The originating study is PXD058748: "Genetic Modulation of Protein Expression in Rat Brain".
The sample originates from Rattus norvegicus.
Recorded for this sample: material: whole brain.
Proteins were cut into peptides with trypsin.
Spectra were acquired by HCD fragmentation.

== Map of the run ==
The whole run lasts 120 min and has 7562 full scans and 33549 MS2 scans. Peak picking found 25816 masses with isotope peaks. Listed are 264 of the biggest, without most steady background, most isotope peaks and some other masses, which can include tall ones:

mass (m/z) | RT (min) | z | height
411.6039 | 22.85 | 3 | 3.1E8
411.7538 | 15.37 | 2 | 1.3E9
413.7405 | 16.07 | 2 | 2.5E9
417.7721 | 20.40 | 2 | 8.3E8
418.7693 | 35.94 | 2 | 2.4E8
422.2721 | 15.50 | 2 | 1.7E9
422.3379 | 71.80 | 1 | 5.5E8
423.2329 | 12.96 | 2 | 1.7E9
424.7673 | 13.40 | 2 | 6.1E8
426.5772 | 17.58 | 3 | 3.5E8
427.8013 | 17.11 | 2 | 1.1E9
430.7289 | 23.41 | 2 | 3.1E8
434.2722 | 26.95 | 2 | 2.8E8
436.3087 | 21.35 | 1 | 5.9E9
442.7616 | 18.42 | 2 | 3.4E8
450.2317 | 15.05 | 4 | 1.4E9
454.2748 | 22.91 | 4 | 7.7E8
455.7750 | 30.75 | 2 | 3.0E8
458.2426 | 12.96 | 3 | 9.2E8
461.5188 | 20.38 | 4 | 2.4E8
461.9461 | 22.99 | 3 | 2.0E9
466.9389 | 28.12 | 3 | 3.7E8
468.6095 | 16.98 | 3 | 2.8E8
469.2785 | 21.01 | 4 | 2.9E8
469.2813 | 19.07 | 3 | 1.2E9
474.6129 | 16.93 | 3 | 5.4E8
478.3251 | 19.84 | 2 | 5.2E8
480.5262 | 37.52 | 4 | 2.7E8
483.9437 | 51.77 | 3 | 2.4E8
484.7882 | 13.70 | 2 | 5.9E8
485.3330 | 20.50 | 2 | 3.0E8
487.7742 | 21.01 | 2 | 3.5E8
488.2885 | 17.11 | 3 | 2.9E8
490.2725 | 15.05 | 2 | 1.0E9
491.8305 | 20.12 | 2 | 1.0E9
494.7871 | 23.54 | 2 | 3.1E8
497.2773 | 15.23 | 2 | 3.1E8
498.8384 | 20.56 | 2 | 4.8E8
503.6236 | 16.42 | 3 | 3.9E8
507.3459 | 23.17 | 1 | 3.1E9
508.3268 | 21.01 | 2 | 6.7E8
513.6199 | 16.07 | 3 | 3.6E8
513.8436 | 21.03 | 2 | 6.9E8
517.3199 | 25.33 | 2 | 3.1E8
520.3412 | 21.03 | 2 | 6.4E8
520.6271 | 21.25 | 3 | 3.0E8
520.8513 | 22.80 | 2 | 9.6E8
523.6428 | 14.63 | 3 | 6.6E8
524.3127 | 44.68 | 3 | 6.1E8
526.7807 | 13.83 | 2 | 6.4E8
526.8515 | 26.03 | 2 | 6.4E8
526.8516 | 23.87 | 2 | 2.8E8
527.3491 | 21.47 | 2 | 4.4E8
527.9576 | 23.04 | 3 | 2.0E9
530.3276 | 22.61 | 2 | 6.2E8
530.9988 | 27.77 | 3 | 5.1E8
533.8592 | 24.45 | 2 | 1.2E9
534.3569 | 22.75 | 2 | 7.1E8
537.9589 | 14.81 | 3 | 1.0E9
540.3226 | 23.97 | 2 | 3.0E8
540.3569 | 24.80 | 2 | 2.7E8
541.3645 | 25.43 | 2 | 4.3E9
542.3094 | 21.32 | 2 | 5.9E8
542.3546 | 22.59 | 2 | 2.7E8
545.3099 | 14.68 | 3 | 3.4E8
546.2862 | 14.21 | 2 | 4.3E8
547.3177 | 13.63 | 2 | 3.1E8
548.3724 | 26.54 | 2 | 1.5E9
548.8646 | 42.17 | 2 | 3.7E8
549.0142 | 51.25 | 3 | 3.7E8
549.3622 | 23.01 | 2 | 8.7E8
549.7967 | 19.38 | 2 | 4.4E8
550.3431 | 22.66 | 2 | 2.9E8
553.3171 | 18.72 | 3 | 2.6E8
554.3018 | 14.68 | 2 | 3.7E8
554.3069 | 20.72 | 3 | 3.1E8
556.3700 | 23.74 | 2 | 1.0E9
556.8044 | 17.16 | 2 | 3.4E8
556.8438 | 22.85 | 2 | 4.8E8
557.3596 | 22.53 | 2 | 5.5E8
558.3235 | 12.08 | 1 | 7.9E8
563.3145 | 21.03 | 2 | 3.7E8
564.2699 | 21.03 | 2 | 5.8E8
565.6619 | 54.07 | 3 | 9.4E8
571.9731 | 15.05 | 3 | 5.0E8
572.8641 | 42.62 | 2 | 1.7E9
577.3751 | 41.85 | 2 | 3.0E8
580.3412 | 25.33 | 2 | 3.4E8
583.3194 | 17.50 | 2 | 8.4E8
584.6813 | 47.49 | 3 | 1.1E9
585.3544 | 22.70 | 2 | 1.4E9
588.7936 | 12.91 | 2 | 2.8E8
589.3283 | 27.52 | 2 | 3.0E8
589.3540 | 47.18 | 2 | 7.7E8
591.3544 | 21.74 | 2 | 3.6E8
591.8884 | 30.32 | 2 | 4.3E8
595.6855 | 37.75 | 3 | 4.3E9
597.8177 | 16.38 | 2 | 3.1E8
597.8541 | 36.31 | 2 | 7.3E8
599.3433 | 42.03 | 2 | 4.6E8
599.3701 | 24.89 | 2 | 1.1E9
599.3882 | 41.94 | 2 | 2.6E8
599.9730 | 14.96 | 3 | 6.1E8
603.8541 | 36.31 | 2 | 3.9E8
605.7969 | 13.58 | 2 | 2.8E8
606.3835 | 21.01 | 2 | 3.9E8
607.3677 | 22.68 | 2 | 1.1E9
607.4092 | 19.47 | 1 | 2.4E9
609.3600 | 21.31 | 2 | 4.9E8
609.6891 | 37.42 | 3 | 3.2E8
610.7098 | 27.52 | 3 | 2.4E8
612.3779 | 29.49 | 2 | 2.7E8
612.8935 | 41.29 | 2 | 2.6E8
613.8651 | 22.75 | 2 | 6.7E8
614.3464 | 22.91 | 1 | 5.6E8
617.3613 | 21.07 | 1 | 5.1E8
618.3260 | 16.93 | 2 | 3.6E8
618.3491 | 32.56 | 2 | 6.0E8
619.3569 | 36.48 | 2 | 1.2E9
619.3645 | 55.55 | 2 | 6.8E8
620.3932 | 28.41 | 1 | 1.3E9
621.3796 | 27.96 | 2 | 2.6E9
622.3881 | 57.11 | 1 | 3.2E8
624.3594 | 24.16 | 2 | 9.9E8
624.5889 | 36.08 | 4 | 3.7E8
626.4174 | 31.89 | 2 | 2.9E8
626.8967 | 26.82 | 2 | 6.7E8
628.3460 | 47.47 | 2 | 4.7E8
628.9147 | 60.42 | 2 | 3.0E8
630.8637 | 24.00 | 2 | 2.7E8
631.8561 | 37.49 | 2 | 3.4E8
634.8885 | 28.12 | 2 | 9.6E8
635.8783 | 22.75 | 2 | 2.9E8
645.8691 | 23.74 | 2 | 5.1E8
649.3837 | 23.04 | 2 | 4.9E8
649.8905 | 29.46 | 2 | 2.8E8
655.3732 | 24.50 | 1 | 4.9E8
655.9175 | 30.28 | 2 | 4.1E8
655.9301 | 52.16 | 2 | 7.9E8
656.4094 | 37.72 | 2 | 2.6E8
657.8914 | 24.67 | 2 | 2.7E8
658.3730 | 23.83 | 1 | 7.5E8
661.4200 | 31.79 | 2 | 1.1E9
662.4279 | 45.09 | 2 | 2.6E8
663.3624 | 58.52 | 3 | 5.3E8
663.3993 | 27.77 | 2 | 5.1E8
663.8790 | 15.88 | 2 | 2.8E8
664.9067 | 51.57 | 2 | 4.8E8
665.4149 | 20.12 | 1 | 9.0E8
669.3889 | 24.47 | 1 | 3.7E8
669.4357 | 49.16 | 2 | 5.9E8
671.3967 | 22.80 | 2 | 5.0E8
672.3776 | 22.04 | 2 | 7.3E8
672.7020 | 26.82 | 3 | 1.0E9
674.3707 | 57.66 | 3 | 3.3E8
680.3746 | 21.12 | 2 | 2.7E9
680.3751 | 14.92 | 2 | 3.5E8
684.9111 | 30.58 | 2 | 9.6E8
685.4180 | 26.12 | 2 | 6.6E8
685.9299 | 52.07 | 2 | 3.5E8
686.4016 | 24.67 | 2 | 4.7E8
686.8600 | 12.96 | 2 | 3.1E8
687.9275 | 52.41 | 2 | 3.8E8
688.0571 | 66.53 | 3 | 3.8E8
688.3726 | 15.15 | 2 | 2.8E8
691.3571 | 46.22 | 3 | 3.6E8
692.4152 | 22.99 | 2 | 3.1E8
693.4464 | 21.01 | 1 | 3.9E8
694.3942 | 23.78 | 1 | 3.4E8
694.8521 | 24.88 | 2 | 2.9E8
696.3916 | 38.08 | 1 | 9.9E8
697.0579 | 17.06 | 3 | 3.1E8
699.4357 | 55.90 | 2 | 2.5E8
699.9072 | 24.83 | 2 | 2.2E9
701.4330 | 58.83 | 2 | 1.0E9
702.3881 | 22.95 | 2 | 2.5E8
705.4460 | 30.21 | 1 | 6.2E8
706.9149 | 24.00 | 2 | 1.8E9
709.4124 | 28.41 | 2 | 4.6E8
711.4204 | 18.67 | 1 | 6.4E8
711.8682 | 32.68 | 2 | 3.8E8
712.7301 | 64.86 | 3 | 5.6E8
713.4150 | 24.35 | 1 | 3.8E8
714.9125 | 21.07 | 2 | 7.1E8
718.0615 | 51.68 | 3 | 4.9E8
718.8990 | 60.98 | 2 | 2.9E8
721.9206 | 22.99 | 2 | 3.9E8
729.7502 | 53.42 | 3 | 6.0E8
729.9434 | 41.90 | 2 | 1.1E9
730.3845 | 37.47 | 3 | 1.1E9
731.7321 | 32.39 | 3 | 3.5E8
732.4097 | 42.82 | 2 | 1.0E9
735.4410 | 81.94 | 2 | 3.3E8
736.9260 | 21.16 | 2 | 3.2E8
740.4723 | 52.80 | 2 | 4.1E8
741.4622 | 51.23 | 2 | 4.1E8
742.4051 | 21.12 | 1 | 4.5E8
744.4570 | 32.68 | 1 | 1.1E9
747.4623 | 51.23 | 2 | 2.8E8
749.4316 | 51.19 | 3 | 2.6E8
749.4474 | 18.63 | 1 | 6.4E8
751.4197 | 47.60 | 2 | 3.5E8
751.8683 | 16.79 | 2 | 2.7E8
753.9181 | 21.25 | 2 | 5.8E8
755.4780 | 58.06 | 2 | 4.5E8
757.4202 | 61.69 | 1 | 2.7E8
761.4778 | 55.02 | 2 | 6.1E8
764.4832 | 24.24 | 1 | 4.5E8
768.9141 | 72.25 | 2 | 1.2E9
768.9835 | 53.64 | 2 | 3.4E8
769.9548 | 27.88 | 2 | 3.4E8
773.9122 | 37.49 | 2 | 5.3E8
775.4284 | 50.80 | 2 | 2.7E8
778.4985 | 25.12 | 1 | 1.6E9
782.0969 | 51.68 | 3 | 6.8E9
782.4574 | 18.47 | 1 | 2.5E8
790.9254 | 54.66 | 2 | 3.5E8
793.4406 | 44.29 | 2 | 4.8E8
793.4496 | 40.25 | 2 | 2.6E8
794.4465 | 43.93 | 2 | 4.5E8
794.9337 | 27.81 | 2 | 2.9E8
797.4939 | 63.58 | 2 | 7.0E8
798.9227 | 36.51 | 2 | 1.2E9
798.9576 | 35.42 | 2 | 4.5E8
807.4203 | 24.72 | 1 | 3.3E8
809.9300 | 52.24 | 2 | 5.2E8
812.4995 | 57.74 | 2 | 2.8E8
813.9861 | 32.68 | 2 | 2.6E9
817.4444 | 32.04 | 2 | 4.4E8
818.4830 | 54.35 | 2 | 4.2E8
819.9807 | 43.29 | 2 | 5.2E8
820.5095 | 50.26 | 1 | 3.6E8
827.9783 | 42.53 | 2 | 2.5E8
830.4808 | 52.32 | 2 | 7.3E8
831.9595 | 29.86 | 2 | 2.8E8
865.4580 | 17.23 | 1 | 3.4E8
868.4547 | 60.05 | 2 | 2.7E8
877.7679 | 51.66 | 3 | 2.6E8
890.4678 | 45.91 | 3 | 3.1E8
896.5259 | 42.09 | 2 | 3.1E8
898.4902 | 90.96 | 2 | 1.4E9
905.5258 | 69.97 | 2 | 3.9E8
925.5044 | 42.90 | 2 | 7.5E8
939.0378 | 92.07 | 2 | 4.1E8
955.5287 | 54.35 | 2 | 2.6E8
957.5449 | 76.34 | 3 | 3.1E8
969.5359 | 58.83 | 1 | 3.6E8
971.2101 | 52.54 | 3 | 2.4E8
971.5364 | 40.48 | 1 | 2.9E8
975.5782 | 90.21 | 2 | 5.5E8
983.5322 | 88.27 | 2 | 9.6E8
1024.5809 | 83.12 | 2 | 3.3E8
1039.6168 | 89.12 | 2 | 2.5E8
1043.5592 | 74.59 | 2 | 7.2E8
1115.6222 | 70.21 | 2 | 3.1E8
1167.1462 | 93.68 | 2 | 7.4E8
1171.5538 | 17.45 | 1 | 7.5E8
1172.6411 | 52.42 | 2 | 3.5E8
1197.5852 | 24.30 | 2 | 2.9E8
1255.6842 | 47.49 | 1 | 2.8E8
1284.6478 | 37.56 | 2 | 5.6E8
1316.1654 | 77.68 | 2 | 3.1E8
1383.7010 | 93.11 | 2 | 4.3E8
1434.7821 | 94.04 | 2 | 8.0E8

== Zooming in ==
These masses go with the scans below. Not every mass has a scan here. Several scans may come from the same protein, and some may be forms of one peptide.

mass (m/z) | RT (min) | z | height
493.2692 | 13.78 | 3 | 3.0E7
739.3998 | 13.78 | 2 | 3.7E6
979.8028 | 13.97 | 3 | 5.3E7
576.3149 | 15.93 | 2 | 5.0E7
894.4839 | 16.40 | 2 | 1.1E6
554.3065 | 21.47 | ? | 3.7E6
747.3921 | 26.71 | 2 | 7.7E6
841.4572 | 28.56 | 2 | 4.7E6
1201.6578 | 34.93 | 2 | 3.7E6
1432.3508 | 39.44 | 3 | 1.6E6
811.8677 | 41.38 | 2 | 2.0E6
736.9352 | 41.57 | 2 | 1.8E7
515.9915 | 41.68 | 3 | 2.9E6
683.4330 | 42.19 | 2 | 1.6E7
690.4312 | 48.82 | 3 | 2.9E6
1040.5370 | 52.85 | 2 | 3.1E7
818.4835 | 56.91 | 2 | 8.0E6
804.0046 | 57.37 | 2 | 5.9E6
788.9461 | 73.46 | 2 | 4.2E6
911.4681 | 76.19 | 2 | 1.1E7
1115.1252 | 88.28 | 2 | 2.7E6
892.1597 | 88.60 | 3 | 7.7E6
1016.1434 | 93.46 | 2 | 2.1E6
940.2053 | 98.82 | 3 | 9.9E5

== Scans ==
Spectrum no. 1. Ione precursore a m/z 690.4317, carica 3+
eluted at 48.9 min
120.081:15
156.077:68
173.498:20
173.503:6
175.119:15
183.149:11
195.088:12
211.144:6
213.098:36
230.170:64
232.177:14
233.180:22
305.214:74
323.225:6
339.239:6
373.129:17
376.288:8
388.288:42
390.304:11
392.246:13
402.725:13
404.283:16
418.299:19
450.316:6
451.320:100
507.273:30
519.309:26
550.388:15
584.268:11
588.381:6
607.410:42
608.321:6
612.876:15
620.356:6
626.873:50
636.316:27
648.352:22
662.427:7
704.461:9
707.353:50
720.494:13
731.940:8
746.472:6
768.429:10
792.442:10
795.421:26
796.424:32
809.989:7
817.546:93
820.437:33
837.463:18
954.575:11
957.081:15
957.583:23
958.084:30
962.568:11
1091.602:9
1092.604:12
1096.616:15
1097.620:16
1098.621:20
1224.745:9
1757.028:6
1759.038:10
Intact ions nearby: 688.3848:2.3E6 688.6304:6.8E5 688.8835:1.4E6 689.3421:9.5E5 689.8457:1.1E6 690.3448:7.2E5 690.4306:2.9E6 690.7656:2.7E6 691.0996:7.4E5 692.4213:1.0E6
Annotation: intact tag at 305.214; b1 at 392.246; y1 at 451.320; b2 at 507.273; y2 at 550.388; y3 at 607.410; a3 at 608.321; b6++ at 626.873; b3 at 636.316; b4 at 707.353; y4 at 720.494; b8++ at 731.940; int(EALK[TMTpro]) at 746.472; a5 at 792.442; b10++ at 809.989; y5 at 817.546; b5 at 820.437
Leading candidate: [TMTpro]-SDEALK[TMTpro]PLGVK[TMTpro]
P(correct): 0.99

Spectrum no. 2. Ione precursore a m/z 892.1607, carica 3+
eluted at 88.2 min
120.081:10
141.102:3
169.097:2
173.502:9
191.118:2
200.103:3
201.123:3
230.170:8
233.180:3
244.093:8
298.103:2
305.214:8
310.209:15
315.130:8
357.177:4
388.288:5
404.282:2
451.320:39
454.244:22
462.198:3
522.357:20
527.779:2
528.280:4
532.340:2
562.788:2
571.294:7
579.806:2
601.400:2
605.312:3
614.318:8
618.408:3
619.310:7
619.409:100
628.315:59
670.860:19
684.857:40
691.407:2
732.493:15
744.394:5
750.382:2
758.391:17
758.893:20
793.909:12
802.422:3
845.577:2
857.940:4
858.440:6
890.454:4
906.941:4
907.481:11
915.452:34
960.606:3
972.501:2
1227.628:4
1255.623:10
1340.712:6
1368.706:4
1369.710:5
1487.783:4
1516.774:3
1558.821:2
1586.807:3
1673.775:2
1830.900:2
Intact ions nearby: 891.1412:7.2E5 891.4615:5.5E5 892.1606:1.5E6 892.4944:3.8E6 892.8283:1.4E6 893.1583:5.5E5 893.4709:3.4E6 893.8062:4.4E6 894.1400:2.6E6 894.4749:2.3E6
Annotation: imm. F at 120.081; int(PA-CO) at 141.102; int(PA) at 169.097; int(AQ) at 200.103; int(QD) at 244.093; intact tag at 305.214; y3++ at 310.209; int(AQD) at 315.130; int(QDL) at 357.177; y1 at 451.320; b5++ at 454.244; int(FAQD) at 462.198; y2 at 522.357; b6++ at 527.779; b7++ at 571.294; y3-H2O at 601.400; b8-H2O++ at 619.310; y3 at 619.409; b8++ at 628.315; b9++ at 684.857; b3 at 691.407; y4 at 732.493; b10++ at 758.391; b10++ iso1 at 758.893; b11++ at 793.909; y5 at 845.577; b12++ at 857.940; b12++ iso1 at 858.440; b5-NH3 at 890.454; b13-NH3++ at 906.941; b5 at 907.481; b13++ at 915.452; y6 at 960.606; a8 at 1227.628; b8 at 1255.623; a9 at 1340.712; b9 at 1368.706; b9 iso1 at 1369.710; a11 at 1558.821; b11 at 1586.807
Leading candidate: [TMTpro]-RTETDFSNLFAQDLLPAK[TMTpro]
P(correct): 0.99

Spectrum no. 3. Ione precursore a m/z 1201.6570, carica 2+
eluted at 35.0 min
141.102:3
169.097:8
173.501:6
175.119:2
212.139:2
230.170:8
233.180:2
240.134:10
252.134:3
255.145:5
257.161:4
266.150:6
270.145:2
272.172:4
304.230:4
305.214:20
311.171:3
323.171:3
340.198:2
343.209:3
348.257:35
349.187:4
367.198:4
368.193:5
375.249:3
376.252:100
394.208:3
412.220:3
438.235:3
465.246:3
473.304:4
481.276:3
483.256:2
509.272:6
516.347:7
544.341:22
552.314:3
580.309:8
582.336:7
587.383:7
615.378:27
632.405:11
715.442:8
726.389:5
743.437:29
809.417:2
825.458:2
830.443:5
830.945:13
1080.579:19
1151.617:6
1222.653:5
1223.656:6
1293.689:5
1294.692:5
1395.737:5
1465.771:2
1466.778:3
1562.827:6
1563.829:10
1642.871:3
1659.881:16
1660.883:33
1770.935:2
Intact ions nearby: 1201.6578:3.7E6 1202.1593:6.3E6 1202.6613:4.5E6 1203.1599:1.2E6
Annotation: int(PA-CO) at 141.102; int(PA) at 169.097; y1 at 175.119; int(PAA) at 240.134; int(PAT-H2O) at 252.134; y2-NH3 at 255.145; int(PPA) at 266.150; int(PAT) at 270.145; y2 at 272.172; intact tag at 305.214; int(AAAP) at 311.171; int(QPP) at 323.171; y3 at 343.209; a1 at 348.257; int(PPAT) at 367.198; int(PAAQ) at 368.193; b1 at 376.252; int(AQPP) at 394.208; int(PATAA) at 412.220; int(PPATA) at 438.235; int(PAAQP) at 465.246; b2 at 473.304; int(PATAAA) at 483.256; int(PPATAA) at 509.272; a3 at 516.347; b3 at 544.341; y6 at 582.336; a4 at 587.383; b4 at 615.378; a5 at 715.442; y8 at 726.389; b5 at 743.437; y9 at 825.458; y19++ at 830.443; y12 at 1080.579; y13 at 1151.617; y14 at 1222.653; y14 iso1 at 1223.656; y15 at 1293.689; y15 iso1 at 1294.692; y17 at 1465.771; y17 iso1 at 1466.778; y18 at 1562.827; y18 iso1 at 1563.829; y19 at 1659.881
Leading candidate: [TMTpro]-APAAQPPATAAAPSAVGSPAAAPR
P(correct): 0.99

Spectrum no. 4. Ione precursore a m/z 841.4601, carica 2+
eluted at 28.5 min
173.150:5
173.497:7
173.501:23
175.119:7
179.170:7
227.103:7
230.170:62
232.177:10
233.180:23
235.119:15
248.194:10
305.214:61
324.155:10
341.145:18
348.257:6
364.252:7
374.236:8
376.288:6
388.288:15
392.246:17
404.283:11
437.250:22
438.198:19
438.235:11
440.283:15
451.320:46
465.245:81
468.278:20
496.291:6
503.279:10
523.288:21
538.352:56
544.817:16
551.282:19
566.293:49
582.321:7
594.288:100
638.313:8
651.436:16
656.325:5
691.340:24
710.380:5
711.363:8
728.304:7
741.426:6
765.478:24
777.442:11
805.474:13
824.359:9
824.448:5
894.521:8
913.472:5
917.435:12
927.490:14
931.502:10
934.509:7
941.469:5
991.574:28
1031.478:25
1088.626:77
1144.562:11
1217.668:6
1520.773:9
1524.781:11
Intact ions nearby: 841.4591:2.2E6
Annotation: int(EP) at 227.103; intact tag at 305.214; int(EPP) at 324.155; int(PEN) at 341.145; y4-H2O++ at 374.236; a1 at 437.250; int(PPEN) at 438.198; y1 at 451.320; b1 at 465.245; y6++ at 496.291; y2 at 538.352; y7++ at 544.817; int(PPENI) at 551.282; a2 at 566.293; b2 at 594.288; int(PPENIS) at 638.313; y3 at 651.436; b3 at 691.340; y4 at 765.478; y5 at 894.521; b5 at 917.435; y6 at 991.574; b6 at 1031.478; y7 at 1088.626; b7 at 1144.562; y8 at 1217.668
Leading candidate: [TMTpro]-C[Carbamidomethyl]EPPENISK[TMTpro]
P(correct): 0.99

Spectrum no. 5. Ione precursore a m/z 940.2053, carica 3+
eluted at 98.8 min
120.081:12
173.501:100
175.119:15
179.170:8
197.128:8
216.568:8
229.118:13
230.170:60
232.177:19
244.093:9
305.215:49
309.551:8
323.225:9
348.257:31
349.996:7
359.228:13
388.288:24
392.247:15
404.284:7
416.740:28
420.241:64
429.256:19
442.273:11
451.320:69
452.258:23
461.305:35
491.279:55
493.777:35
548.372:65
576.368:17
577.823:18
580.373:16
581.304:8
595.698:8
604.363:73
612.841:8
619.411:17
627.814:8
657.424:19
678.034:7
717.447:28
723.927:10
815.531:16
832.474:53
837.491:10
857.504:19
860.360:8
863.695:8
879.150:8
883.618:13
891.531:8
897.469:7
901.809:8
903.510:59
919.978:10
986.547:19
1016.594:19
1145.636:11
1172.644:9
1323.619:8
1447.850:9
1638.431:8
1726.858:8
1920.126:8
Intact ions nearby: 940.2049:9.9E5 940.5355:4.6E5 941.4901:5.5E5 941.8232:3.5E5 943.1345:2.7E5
Annotation: imm. F at 120.081; intact tag at 305.215; a1 at 392.247; b1 at 420.241; y1 at 451.320; b2 at 491.279; a3 at 576.368; y4++ at 580.373; b3 at 604.363; b4 at 717.447; y7++ at 723.927; b5 at 832.474; y9++ at 837.491; y2 at 883.618; b6 at 903.510; b7 at 1016.594; b8 at 1145.636
Leading candidate: [TMTpro]-DAILDALENLTADEFK[TMTpro]K[TMTpro]
P(correct): 0.99

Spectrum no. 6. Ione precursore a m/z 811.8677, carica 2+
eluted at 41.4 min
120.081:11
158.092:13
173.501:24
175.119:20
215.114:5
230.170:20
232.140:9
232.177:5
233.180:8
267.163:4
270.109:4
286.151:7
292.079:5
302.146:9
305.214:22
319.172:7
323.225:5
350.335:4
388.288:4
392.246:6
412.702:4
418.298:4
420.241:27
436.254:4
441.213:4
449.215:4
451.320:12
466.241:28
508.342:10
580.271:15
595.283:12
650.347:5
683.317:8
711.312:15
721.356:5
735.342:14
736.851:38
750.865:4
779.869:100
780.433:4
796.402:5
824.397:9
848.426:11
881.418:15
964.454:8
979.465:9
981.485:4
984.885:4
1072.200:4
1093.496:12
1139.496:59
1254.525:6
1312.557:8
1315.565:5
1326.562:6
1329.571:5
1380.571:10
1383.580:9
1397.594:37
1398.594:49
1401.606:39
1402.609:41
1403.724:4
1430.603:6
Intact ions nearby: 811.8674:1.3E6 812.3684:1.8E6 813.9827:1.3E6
Annotation: imm. F at 120.081; y1-NH3 at 158.092; y1 at 175.119; y2-NH3 at 215.114; y2 at 232.140; y3-NH3 at 302.146; intact tag at 305.214; y3 at 319.172; a1 at 392.246; b1 at 420.241; y4-NH3 at 449.215; y4 at 466.241; b2 at 580.271; y5 at 595.283; a3 at 683.317; b3 at 711.312; y7-CH4SO at 735.342; precursor-CH4SO++ at 779.869; a4 at 796.402; b4 at 824.397; y8-CH4SO at 848.426; b5 at 881.418; b6-CH4SO at 964.454; y9-CH4SO at 979.465; b7-CH4SO at 1093.496; b7-H2O at 1139.496; b10-H2O at 1430.603
Leading candidate: [TMTpro]-DC[Carbamidomethyl]MLGM[Oxidation]EFSGR
P(correct): 0.99

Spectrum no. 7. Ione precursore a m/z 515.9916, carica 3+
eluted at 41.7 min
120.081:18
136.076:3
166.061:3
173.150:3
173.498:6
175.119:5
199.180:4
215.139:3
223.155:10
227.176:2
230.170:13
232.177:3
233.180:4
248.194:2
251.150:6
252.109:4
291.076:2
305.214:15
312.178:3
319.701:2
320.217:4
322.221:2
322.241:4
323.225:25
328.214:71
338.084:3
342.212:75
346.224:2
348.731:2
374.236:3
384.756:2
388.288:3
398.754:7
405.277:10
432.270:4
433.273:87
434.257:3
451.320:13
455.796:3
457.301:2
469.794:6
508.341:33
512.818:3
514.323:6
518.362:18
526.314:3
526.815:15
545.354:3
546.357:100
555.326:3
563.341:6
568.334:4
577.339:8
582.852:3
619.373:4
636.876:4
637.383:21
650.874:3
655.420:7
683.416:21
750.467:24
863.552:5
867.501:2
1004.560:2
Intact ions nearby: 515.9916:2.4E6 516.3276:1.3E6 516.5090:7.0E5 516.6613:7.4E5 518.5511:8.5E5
Annotation: int(IL-CO) at 199.180; int(IH-CO) at 223.155; int(IL) at 227.176; int(IH) at 251.150; intact tag at 305.214; b3++ at 342.212; b4++ at 398.754; a1 at 405.277; b1 at 433.273; y1 at 451.320; y2 at 508.341; a2 at 518.362; b2 at 546.357; y3-H2O at 619.373; y3 at 637.383; a3 at 655.420; b3 at 683.416; y4 at 750.467; y5 at 863.552
Leading candidate: [TMTpro]-QIHILEGK[TMTpro]
P(correct): 0.99

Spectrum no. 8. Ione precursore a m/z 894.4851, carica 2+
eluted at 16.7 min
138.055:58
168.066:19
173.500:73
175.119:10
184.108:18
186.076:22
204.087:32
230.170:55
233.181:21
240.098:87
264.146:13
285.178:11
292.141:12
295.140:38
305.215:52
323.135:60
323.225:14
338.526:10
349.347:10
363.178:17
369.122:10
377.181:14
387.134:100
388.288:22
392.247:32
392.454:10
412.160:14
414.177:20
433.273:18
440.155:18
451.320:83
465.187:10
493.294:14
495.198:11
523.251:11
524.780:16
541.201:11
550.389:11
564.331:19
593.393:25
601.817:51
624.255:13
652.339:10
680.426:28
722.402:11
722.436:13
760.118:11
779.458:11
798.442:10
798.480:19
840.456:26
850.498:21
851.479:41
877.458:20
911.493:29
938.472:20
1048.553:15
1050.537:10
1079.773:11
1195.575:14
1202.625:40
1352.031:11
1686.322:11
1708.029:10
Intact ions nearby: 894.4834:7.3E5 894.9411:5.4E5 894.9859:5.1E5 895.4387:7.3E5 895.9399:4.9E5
Annotation: intact tag at 305.215; b1 at 392.247; y1 at 451.320; b2 at 493.294; y8-H2O++ at 524.780; b3 at 564.331; y3 at 593.393; b5 at 722.402; y4 at 722.436; y5 at 779.458; y6 at 850.498; b7 at 938.472; y8-H2O at 1048.553; b10 at 1195.575
Leading candidate: [TMTpro]-STAGTTDAGEAAK[TMTpro]
P(correct): 0.99

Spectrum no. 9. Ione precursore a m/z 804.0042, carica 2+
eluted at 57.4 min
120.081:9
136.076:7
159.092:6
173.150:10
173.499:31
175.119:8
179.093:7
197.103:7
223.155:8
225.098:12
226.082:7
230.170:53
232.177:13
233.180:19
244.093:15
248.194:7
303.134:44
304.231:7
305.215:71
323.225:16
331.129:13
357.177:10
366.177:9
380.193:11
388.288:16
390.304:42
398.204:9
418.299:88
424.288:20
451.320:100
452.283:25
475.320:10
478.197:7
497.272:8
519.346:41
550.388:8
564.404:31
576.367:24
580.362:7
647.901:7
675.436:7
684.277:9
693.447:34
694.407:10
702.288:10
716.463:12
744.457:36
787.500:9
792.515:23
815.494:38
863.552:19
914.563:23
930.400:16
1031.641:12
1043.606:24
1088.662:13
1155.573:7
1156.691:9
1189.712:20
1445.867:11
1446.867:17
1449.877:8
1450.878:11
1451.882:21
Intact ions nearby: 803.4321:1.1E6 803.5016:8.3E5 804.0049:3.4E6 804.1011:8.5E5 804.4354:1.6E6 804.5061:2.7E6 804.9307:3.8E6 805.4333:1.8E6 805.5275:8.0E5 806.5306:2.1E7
Annotation: intact tag at 305.215; a1 at 390.304; b1 at 418.299; y1 at 451.320; b2 at 519.346; y2 at 564.404; b3 at 576.367; y3-H2O at 675.436; y3 at 693.447; a5 at 716.463; b5 at 744.457; a6 at 787.500; y4 at 792.515; b6 at 815.494; y5 at 863.552; b7 at 914.563; y7 at 1031.641; b8 at 1043.606; y8 at 1088.662; b9 at 1156.691; y9 at 1189.712
Leading candidate: [TMTpro]-LTGPAAVELK[TMTpro]
P(correct): 0.99

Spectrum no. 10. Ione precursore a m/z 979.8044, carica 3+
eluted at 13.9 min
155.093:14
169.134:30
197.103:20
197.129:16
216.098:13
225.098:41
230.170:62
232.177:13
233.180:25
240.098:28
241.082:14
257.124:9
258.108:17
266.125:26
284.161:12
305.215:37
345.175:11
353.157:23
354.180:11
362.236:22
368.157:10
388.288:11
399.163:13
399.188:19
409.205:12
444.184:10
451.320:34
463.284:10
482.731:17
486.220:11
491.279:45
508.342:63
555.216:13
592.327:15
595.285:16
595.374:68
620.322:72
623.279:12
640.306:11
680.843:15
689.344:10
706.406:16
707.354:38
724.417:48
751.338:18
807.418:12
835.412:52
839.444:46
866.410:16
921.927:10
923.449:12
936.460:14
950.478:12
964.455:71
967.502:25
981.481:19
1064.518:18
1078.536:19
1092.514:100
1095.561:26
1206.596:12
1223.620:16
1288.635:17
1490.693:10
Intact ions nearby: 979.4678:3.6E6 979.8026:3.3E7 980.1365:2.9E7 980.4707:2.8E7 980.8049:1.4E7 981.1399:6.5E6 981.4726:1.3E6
Annotation: int(PV-CO) at 169.134; int(SH-CO) at 197.103; int(PV) at 197.129; int(SQ) at 216.098; int(SH) at 225.098; int(QE-H2O) at 240.098; int(QQ) at 257.124; int(QE) at 258.108; int(HQ) at 266.125; int(PVS) at 284.161; intact tag at 305.215; int(SHQ) at 353.157; b1 at 362.236; int(PVSD) at 399.188; y1 at 451.320; a2 at 463.284; int(PVSDS) at 486.220; b2 at 491.279; y2 at 508.342; a3 at 592.327; y3 at 595.374; b3 at 620.322; int(PVSDSH) at 623.279; y9++ at 680.843; b4-H2O at 689.344; y4-H2O at 706.406; b4 at 707.354; y4 at 724.417; a5 at 807.418; b5 at 835.412; y5 at 839.444; y13-NH3++ at 866.410; b14++ at 921.927; y14++ at 923.449; a6 at 936.460; y6-NH3 at 950.478; b6 at 964.455; y6 at 967.502; a7 at 1064.518; y7-NH3 at 1078.536; b7 at 1092.514; y7 at 1095.561; y8-NH3 at 1206.596; y8 at 1223.620; b9 at 1288.635; b11 at 1490.693
Leading candidate: [TMTpro]-GEESQEQPVSDSHQQQDESGK[TMTpro]
P(correct): 0.99

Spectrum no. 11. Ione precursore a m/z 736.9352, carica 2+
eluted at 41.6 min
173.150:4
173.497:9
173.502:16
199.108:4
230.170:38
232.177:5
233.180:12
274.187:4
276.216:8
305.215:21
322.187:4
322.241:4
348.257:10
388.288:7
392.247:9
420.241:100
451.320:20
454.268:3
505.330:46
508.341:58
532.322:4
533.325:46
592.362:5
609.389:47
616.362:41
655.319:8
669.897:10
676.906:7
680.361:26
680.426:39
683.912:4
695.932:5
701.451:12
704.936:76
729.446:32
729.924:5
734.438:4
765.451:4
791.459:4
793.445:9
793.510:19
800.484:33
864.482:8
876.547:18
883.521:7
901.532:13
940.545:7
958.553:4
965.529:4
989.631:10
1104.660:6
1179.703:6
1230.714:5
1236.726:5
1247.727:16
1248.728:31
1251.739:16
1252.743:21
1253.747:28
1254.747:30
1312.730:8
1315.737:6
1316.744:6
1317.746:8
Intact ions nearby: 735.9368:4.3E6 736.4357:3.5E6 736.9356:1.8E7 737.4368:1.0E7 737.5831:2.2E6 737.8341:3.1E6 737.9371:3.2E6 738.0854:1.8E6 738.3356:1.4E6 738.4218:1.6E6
Annotation: intact tag at 305.215; a1 at 392.247; b1 at 420.241; y1 at 451.320; a2 at 505.330; y2 at 508.341; b2 at 533.325; y3-NH3 at 592.362; y3 at 609.389; b3-CH4SO at 616.362; b3 at 680.361; y4 at 680.426; precursor-CH4SO++ at 704.936; b4-CH4SO at 729.446; a4 at 765.451; b4 at 793.445; y5 at 793.510; b5-CH4SO at 800.484; b5 at 864.482; y6-CH4SO at 876.547; b6-CH4SO at 901.532; y6 at 940.545; b7-CH4SO at 958.553; b6 at 965.529; y7-CH4SO at 989.631
Leading candidate: [TMTpro]-DIM[Oxidation]LATGK[TMTpro]
P(correct): 0.99

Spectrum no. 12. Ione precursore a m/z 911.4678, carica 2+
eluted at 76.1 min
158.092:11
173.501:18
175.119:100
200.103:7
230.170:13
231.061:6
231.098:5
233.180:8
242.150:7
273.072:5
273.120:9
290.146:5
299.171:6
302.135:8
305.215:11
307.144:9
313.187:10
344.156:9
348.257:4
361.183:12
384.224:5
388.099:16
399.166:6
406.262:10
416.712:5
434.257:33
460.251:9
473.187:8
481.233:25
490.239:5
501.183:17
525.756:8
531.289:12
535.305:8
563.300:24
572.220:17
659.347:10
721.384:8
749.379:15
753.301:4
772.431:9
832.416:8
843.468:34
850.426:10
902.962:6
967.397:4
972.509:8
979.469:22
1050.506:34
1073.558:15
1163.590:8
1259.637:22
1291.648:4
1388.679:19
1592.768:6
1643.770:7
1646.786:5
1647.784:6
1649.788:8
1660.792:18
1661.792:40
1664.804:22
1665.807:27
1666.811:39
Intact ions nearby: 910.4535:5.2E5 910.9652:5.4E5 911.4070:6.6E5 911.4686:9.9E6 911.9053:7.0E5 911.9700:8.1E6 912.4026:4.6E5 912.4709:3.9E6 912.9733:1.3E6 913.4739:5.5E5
Annotation: y1-NH3 at 158.092; y1 at 175.119; int(QA) at 200.103; int(TE) at 231.098; int(IQ) at 242.150; y2-NH3 at 273.120; y2 at 290.146; int(QAV) at 299.171; int(TEA) at 302.135; intact tag at 305.215; int(AIQ) at 313.187; y3-NH3 at 344.156; y3 at 361.183; int(AIQA) at 384.224; a1 at 406.262; b1 at 434.257; y4 at 460.251; y5 at 531.289; a2 at 535.305; b2 at 563.300; y6 at 659.347; a3 at 721.384; b3 at 749.379; y7 at 772.431; b4-H2O at 832.416; y8 at 843.468; b4 at 850.426; precursor-NH3++ at 902.962; y9 at 972.509; b5 at 979.469; b6 at 1050.506; y10 at 1073.558; b7 at 1163.590; y11 at 1259.637; b8 at 1291.648; y12 at 1388.679
Leading candidate: [TMTpro]-EEWTEAIQAVADR
P(correct): 0.99

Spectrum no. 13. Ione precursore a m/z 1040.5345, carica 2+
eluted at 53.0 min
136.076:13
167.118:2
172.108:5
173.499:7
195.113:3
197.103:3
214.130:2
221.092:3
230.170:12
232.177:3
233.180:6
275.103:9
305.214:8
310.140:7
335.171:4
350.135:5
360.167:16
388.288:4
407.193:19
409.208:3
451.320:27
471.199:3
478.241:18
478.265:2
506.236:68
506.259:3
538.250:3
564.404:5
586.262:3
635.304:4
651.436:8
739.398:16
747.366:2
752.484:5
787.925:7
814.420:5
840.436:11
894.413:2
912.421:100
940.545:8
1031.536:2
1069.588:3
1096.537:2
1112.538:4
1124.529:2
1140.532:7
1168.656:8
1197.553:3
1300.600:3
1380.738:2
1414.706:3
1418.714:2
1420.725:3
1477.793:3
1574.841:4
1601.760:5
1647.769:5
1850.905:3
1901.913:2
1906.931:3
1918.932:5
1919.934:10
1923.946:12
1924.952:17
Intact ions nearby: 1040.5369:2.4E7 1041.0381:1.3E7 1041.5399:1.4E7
Annotation: imm. Y at 136.076; int(PP-CO) at 167.118; int(PP) at 195.113; int(GR) at 214.130; int(YG) at 221.092; b2-H2O at 275.103; intact tag at 305.214; int(PPD) at 310.140; b3 at 350.135; int(PPPD) at 407.193; int(PPDV) at 409.208; y1 at 451.320; a4 at 478.241; b4 at 506.236; int(PPPDV) at 506.259; int(PPDVE) at 538.250; y2 at 564.404; b5-NH3 at 586.262; int(PPPDVE) at 635.304; y3 at 651.436; y11++ at 739.398; y4 at 752.484; y12++ at 787.925; b8-H2O at 894.413; b8 at 912.421; y6 at 940.545; precursor-H2O++ at 1031.536; y7 at 1069.588; a10 at 1112.538; b10 at 1140.532; y8 at 1168.656; b11 at 1197.553; y10 at 1380.738; y11 at 1477.793; y12 at 1574.841
Leading candidate: [Acetyl]-SYGRPPPDVEGMTSLK[TMTpro]
P(correct): 0.99

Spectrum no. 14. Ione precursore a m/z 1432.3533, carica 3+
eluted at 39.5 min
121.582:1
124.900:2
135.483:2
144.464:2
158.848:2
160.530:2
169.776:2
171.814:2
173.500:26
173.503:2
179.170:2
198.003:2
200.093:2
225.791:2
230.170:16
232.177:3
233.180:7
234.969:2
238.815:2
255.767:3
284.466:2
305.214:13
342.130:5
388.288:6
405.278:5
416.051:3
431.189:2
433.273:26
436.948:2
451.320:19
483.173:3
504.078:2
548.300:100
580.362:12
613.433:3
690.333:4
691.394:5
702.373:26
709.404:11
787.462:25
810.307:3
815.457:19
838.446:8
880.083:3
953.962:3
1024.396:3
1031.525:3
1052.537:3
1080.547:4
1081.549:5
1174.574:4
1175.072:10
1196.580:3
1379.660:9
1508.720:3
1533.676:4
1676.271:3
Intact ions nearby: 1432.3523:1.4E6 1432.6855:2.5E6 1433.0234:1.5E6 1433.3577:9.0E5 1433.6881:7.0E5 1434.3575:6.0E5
Annotation: intact tag at 305.214; int(EDP) at 342.130; a1 at 405.278; b1 at 433.273; y1 at 451.320; b2 at 548.300; y2 at 580.362; y9++ at 690.333; y3-H2O at 691.394; b4 at 702.373; y3 at 709.404; a5 at 787.462; b5 at 815.457; y4 at 838.446; int(PNEEK[TMTpro]E) at 1031.525; b13++ at 1052.537; y6 at 1080.547; y6 iso1 at 1081.549; b15++ at 1174.574; b15++ iso1 at 1175.072; y9 at 1379.660
Leading candidate: [TMTpro]-QDPGIPNEEK[TMTpro]EEEEDPEDVGAPSDNQEEEK[TMTpro]
P(correct): 0.90

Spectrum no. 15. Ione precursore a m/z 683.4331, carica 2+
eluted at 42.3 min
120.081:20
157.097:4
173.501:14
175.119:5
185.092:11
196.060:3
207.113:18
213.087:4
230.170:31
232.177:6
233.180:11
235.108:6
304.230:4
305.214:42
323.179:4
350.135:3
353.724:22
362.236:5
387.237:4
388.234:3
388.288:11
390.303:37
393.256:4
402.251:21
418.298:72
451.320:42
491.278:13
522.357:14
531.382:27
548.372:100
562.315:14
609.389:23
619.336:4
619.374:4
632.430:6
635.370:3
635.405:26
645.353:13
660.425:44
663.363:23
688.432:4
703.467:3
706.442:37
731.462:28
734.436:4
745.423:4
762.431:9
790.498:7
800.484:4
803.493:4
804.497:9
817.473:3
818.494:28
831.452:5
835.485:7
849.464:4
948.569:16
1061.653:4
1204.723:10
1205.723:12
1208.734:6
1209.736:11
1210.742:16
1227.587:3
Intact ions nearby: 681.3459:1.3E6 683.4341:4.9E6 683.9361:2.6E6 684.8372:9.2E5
Annotation: intact tag at 305.214; a1 at 390.303; b1 at 418.298; y1 at 451.320; b2 at 531.382; y2 at 548.372; b3 at 632.430; b4 at 703.467; y4 at 734.436; a5 at 790.498; b5-H2O at 800.484; y5-H2O at 817.473; b5 at 818.494; y5 at 835.485; y6 at 948.569
Leading candidate: [TMTpro]-IITADPK[TMTpro]
P(correct): 0.85

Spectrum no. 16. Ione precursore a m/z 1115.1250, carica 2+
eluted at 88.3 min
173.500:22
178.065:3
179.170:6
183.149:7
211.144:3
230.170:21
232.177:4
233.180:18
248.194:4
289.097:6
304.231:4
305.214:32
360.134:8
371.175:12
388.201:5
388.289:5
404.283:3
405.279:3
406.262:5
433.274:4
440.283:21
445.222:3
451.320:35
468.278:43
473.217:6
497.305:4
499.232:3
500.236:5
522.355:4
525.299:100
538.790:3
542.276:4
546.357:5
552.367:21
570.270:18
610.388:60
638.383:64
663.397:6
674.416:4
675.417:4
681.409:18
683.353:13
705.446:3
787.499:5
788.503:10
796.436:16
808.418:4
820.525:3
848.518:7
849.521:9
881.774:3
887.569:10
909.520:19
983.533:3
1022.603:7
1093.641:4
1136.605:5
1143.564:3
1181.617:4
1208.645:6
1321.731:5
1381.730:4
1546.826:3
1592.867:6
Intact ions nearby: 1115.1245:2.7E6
Annotation: int(IP-CO) at 183.149; int(IP) at 211.144; int(C[Carbamidomethyl]Q) at 289.097; intact tag at 305.214; int(C[Carbamidomethyl]QA) at 360.134; int(PLC[Carbamidomethyl]) at 371.175; a1 at 440.283; y1 at 451.320; b1 at 468.278; int(LC[Carbamidomethyl]QA) at 473.217; a2 at 497.305; int(PLC[Carbamidomethyl]Q) at 499.232; b2 at 525.299; y2 at 552.367; int(PLC[Carbamidomethyl]QA) at 570.270; a3 at 610.388; b3 at 638.383; y3-H2O at 663.397; y3 at 681.409; int(PLC[Carbamidomethyl]QAI) at 683.353; y4 at 796.436; a5 at 820.525; b5 at 848.518; y5 at 909.520; y6 at 1022.603; y7 at 1093.641; b7 at 1136.605; y9 at 1381.730
Leading candidate: [TMTpro]-YGIPLC[Carbamidomethyl]QAILDETK[TMTpro]
P(correct): 0.99

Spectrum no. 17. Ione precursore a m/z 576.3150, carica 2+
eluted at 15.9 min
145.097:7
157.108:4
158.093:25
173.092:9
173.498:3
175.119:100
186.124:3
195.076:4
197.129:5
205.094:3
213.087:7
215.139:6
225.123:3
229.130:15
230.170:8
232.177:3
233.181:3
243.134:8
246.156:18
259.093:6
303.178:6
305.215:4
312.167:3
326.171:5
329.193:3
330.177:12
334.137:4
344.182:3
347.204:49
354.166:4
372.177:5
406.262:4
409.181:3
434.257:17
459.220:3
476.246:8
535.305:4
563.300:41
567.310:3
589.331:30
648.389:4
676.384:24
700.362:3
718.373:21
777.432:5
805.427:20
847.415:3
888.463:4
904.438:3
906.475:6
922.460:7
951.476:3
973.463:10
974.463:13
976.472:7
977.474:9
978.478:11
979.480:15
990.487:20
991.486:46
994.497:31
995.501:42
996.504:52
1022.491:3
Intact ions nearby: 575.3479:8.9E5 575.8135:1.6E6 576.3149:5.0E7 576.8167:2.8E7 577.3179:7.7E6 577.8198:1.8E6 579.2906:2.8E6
Annotation: int(TA-CO) at 145.097; y1-H2O at 157.108; y1-NH3 at 158.093; int(TA) at 173.092; y1 at 175.119; int(EI-CO) at 215.139; int(EI-H2O) at 225.123; y2-NH3 at 229.130; int(EI) at 243.134; y2 at 246.156; intact tag at 305.215; int(IET-H2O) at 326.171; y3-H2O at 329.193; y3-NH3 at 330.177; int(IET) at 344.182; y3 at 347.204; int(EIE-H2O) at 354.166; int(EIE) at 372.177; a1 at 406.262; b1 at 434.257; y4-NH3 at 459.220; y4 at 476.246; a2 at 535.305; b2 at 563.300; precursor-H2O++ at 567.310; y5 at 589.331; a3 at 648.389; b3 at 676.384; y6-H2O at 700.362; y6 at 718.373; a4 at 777.432; b4 at 805.427; b5-H2O at 888.463; b5 at 906.475
Leading candidate: [TMTpro]-EEIETAR
P(correct): 0.99

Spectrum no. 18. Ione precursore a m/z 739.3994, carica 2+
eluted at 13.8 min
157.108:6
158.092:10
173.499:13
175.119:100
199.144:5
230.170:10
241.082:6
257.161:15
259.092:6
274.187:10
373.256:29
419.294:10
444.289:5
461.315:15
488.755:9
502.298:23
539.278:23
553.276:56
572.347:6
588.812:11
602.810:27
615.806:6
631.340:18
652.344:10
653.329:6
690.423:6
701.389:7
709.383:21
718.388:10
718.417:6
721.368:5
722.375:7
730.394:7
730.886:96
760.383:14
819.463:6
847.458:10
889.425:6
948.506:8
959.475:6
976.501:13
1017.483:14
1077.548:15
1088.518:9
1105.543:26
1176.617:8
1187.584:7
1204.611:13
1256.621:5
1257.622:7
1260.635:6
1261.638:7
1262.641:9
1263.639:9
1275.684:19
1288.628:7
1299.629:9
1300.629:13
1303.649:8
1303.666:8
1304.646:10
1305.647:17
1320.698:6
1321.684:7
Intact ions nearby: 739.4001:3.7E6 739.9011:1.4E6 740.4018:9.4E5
Annotation: y1-H2O at 157.108; y1-NH3 at 158.092; y1 at 175.119; int(VV) at 199.144; int(EE-H2O) at 241.082; y2-NH3 at 257.161; int(EE) at 259.092; y2 at 274.187; y3 at 373.256; b1 at 461.315; b5++ at 488.755; y4 at 502.298; b6++ at 553.276; b2-NH3 at 572.347; b7++ at 602.810; y5 at 631.340; b8++ at 652.344; a3 at 690.423; b3-NH3 at 701.389; b3 at 718.417; precursor-H2O++ at 730.394; precursor-NH3++ at 730.886; y6 at 760.383; a4 at 819.463; b4 at 847.458; y7 at 889.425; a5 at 948.506; b5-NH3 at 959.475; b5 at 976.501; y8 at 1017.483; a6 at 1077.548; b6-NH3 at 1088.518; b6 at 1105.543; a7 at 1176.617; b7-NH3 at 1187.584; b7 at 1204.611
Leading candidate: [TMTpro]-RQEEEEVVR
P(correct): 0.99

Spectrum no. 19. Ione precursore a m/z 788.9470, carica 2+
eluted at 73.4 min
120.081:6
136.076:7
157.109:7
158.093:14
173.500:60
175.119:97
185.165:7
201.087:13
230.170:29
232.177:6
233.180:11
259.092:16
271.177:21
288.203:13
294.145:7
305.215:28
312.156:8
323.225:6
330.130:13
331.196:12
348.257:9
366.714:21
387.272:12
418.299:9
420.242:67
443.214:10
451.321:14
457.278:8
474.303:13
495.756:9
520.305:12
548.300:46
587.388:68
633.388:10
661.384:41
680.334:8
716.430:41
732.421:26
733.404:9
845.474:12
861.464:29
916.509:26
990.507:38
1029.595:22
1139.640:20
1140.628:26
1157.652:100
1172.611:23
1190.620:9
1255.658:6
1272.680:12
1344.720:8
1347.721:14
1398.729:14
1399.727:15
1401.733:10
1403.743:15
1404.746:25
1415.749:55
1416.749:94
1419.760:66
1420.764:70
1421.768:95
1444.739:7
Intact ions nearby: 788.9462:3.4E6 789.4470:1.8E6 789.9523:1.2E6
Annotation: y1-H2O at 157.109; y1-NH3 at 158.093; y1 at 175.119; int(AE) at 201.087; int(EE) at 259.092; y2-NH3 at 271.177; y2 at 288.203; intact tag at 305.215; int(AEE) at 330.130; y3 at 387.272; b1 at 420.242; int(LAEE) at 443.214; y4-NH3 at 457.278; y4 at 474.303; a2 at 520.305; b2 at 548.300; y5 at 587.388; a3 at 633.388; b3 at 661.384; y6 at 716.430; b4 at 732.421; y7 at 845.474; b5 at 861.464; y8 at 916.509; b6 at 990.507; y9 at 1029.595; y10-H2O at 1139.640; y10-NH3 at 1140.628; y10 at 1157.652; b8-H2O at 1172.611; b8 at 1190.620
Leading candidate: [TMTpro]-DQLAEELSVLR
P(correct): 0.99

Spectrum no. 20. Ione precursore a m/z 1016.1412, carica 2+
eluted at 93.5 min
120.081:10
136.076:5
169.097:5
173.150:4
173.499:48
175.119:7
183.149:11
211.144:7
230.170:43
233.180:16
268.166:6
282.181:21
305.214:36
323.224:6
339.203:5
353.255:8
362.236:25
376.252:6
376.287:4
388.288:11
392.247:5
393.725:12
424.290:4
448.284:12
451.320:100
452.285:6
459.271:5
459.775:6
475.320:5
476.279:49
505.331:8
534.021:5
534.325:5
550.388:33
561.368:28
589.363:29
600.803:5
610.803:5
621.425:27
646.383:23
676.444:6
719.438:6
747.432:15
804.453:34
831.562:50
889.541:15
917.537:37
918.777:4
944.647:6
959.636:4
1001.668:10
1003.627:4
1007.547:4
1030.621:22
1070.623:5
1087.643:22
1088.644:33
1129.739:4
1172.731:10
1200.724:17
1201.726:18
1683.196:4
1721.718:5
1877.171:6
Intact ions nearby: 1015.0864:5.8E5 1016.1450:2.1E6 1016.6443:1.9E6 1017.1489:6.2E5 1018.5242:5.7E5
Annotation: int(LP-CO) at 183.149; int(LP) at 211.144; int(GLP) at 268.166; int(PLA) at 282.181; intact tag at 305.214; b1 at 362.236; a2 at 448.284; y1 at 451.320; b2 at 476.279; y2 at 550.388; a3 at 561.368; b3 at 589.363; y3 at 621.425; b4 at 646.383; a5 at 719.438; b5 at 747.432; b6 at 804.453; y5 at 831.562; a7 at 889.541; b7 at 917.537; y6 at 944.647; y7 at 1001.668; b8 at 1030.621; b9-NH3 at 1070.623; b9 at 1087.643; a10 at 1172.731; b10 at 1200.724; b10 iso1 at 1201.726
Leading candidate: [TMTpro]-GNIGTGLLGLPLAVK[TMTpro]
P(correct): 0.99

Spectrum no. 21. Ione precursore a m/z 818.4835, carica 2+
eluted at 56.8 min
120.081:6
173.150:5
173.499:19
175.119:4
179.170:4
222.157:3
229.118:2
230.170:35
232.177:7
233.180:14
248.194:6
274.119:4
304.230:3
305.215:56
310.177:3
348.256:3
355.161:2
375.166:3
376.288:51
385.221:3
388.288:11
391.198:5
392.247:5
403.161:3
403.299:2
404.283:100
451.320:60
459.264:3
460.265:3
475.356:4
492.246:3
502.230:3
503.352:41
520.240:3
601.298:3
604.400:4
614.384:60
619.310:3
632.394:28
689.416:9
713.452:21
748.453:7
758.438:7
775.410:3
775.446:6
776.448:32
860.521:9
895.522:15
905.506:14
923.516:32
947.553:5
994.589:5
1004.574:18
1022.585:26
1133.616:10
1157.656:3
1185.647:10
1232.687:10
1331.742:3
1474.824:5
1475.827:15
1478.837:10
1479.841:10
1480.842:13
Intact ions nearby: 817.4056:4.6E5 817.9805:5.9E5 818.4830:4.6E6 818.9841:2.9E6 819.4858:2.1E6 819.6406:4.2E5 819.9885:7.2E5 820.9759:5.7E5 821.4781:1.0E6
Annotation: imm. F at 120.081; int(VE) at 229.118; intact tag at 305.215; a1 at 376.288; int(GSFV) at 391.198; b1 at 404.283; y1 at 451.320; a2 at 475.356; b2 at 503.352; a3 at 604.400; y2 at 614.384; b3 at 632.394; b4 at 689.416; y3 at 713.452; a5 at 748.453; b5-H2O at 758.438; b5 at 776.448; y4 at 860.521; a6 at 895.522; b6-H2O at 905.506; b6 at 923.516; y5 at 947.553; a7 at 994.589; y6 at 1004.574; b7 at 1022.585; y7 at 1133.616; a8 at 1157.656; b8 at 1185.647; y8 at 1232.687
Leading candidate: [TMTpro]-VVEGSFVYK[TMTpro]
P(correct): 0.99

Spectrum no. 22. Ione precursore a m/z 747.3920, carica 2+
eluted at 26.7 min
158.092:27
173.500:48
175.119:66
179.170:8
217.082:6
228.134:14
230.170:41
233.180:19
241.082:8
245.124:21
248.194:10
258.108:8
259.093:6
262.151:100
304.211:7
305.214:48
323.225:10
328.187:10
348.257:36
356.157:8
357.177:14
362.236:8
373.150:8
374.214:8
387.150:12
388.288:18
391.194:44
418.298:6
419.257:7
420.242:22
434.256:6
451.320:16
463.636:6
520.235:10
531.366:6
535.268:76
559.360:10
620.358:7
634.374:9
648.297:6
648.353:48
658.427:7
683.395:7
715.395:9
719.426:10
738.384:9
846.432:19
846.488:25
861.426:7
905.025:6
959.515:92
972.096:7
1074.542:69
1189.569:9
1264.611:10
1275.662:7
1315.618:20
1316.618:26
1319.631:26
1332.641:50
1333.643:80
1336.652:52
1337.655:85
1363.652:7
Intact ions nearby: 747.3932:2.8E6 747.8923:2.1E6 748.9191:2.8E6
Annotation: y1-NH3 at 158.092; y1 at 175.119; int(ES) at 217.082; int(VQ) at 228.134; int(EE-H2O) at 241.082; y2-NH3 at 245.124; int(QE) at 258.108; int(EE) at 259.093; y2 at 262.151; intact tag at 305.214; int(DIV) at 328.187; int(VQE) at 357.177; int(QEE) at 387.150; y3 at 391.194; b1 at 420.242; y4 at 520.235; b2 at 535.268; a3 at 620.358; y5 at 648.297; b3 at 648.353; precursor-H2O++ at 738.384; y7 at 846.432; b5 at 846.488; y8 at 959.515; y9 at 1074.542
Leading candidate: [TMTpro]-DDIVVQEESR
P(correct): 0.99

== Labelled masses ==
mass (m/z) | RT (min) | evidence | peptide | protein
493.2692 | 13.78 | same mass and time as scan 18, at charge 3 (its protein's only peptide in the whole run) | [TMTpro]-RQEEEEVVR | Ythdf1 (rests on one peptide)
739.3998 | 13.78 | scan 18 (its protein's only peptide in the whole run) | [TMTpro]-RQEEEEVVR | Ythdf1 (rests on one peptide)
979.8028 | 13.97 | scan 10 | [TMTpro]-GEESQEQPVSDSHQQQDESGK[TMTpro] | Sparcl1
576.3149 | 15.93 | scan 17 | [TMTpro]-EEIETAR | Kifbp
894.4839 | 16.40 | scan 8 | [TMTpro]-STAGTTDAGEAAK[TMTpro] | Map7d2
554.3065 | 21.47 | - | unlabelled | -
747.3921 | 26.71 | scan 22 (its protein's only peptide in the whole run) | [TMTpro]-DDIVVQEESR | N4bp1 (rests on one peptide)
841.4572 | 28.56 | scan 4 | [TMTpro]-C[Carbamidomethyl]EPPENISK[TMTpro] | Map7d2
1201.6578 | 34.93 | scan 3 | [TMTpro]-APAAQPPATAAAPSAVGSPAAAPR | Zbed5
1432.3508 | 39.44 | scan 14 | [TMTpro]-QDPGIPNEEK[TMTpro]EEEEDPEDVGAPSDNQEEEK[TMTpro] | Sparcl1
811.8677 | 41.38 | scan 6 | [TMTpro]-DC[Carbamidomethyl]MLGM[Oxidation]EFSGR | Fasn
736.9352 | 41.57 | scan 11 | [TMTpro]-DIM[Oxidation]LATGK[TMTpro] | Fasn
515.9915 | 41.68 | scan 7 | [TMTpro]-QIHILEGK[TMTpro] | Golga4
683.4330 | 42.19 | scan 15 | [TMTpro]-IITADPK[TMTpro] | Kifbp
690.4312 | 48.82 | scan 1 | [TMTpro]-SDEALK[TMTpro]PLGVK[TMTpro] | Fasn
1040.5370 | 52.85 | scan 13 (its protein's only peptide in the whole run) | [Acetyl]-SYGRPPPDVEGMTSLK[TMTpro] | Srsf2 (rests on one peptide)
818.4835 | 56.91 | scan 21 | [TMTpro]-VVEGSFVYK[TMTpro] | Gdi1
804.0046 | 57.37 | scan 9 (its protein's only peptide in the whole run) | [TMTpro]-LTGPAAVELK[TMTpro] | Ppp1r13b (rests on one peptide)
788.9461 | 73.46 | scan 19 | [TMTpro]-DQLAEELSVLR | Golga4
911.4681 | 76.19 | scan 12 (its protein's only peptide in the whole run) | [TMTpro]-EEWTEAIQAVADR | Akt3 (rests on one peptide)
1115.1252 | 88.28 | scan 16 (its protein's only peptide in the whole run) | [TMTpro]-YGIPLC[Carbamidomethyl]QAILDETK[TMTpro] | Anxa1 (rests on one peptide)
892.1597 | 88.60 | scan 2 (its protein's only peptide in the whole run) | [TMTpro]-RTETDFSNLFAQDLLPAK[TMTpro] | Gad1 (rests on one peptide)
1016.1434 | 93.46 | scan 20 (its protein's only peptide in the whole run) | [TMTpro]-GNIGTGLLGLPLAVK[TMTpro] | Slc36a1 (rests on one peptide)
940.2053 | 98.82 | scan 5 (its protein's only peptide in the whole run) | [TMTpro]-DAILDALENLTADEFK[TMTpro]K[TMTpro] | Pycard (rests on one peptide)

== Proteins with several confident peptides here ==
- Scans 1, 6 and 11: 3 peptides of Fatty acid synthase (Fasn, P12785). These scans cover residues 523-533, 1569-1576 and 1590-1600 of its 2505 residues.
- Scans 4 and 8: 2 peptides of MAP7 domain-containing protein 2 (Map7d2, D4A4L4). These scans cover residues 304-312 and 423-435 of its 763 residues.
- Scans 7 and 19: 2 peptides of Golgin subfamily A member 4 (Golga4, Q5U4E6). These scans cover residues 747-757 and 1720-1727 of its 2259 residues.
- Scans 10 and 14: 2 peptides of SPARC-like protein 1 (Sparcl1, P24054). These scans cover residues 148-168 and 181-210 of its 634 residues.
- Scans 15 and 17: 2 peptides of KIF-binding protein (Kifbp, Q4G074). These scans cover residues 149-155 and 553-559 of its 617 residues.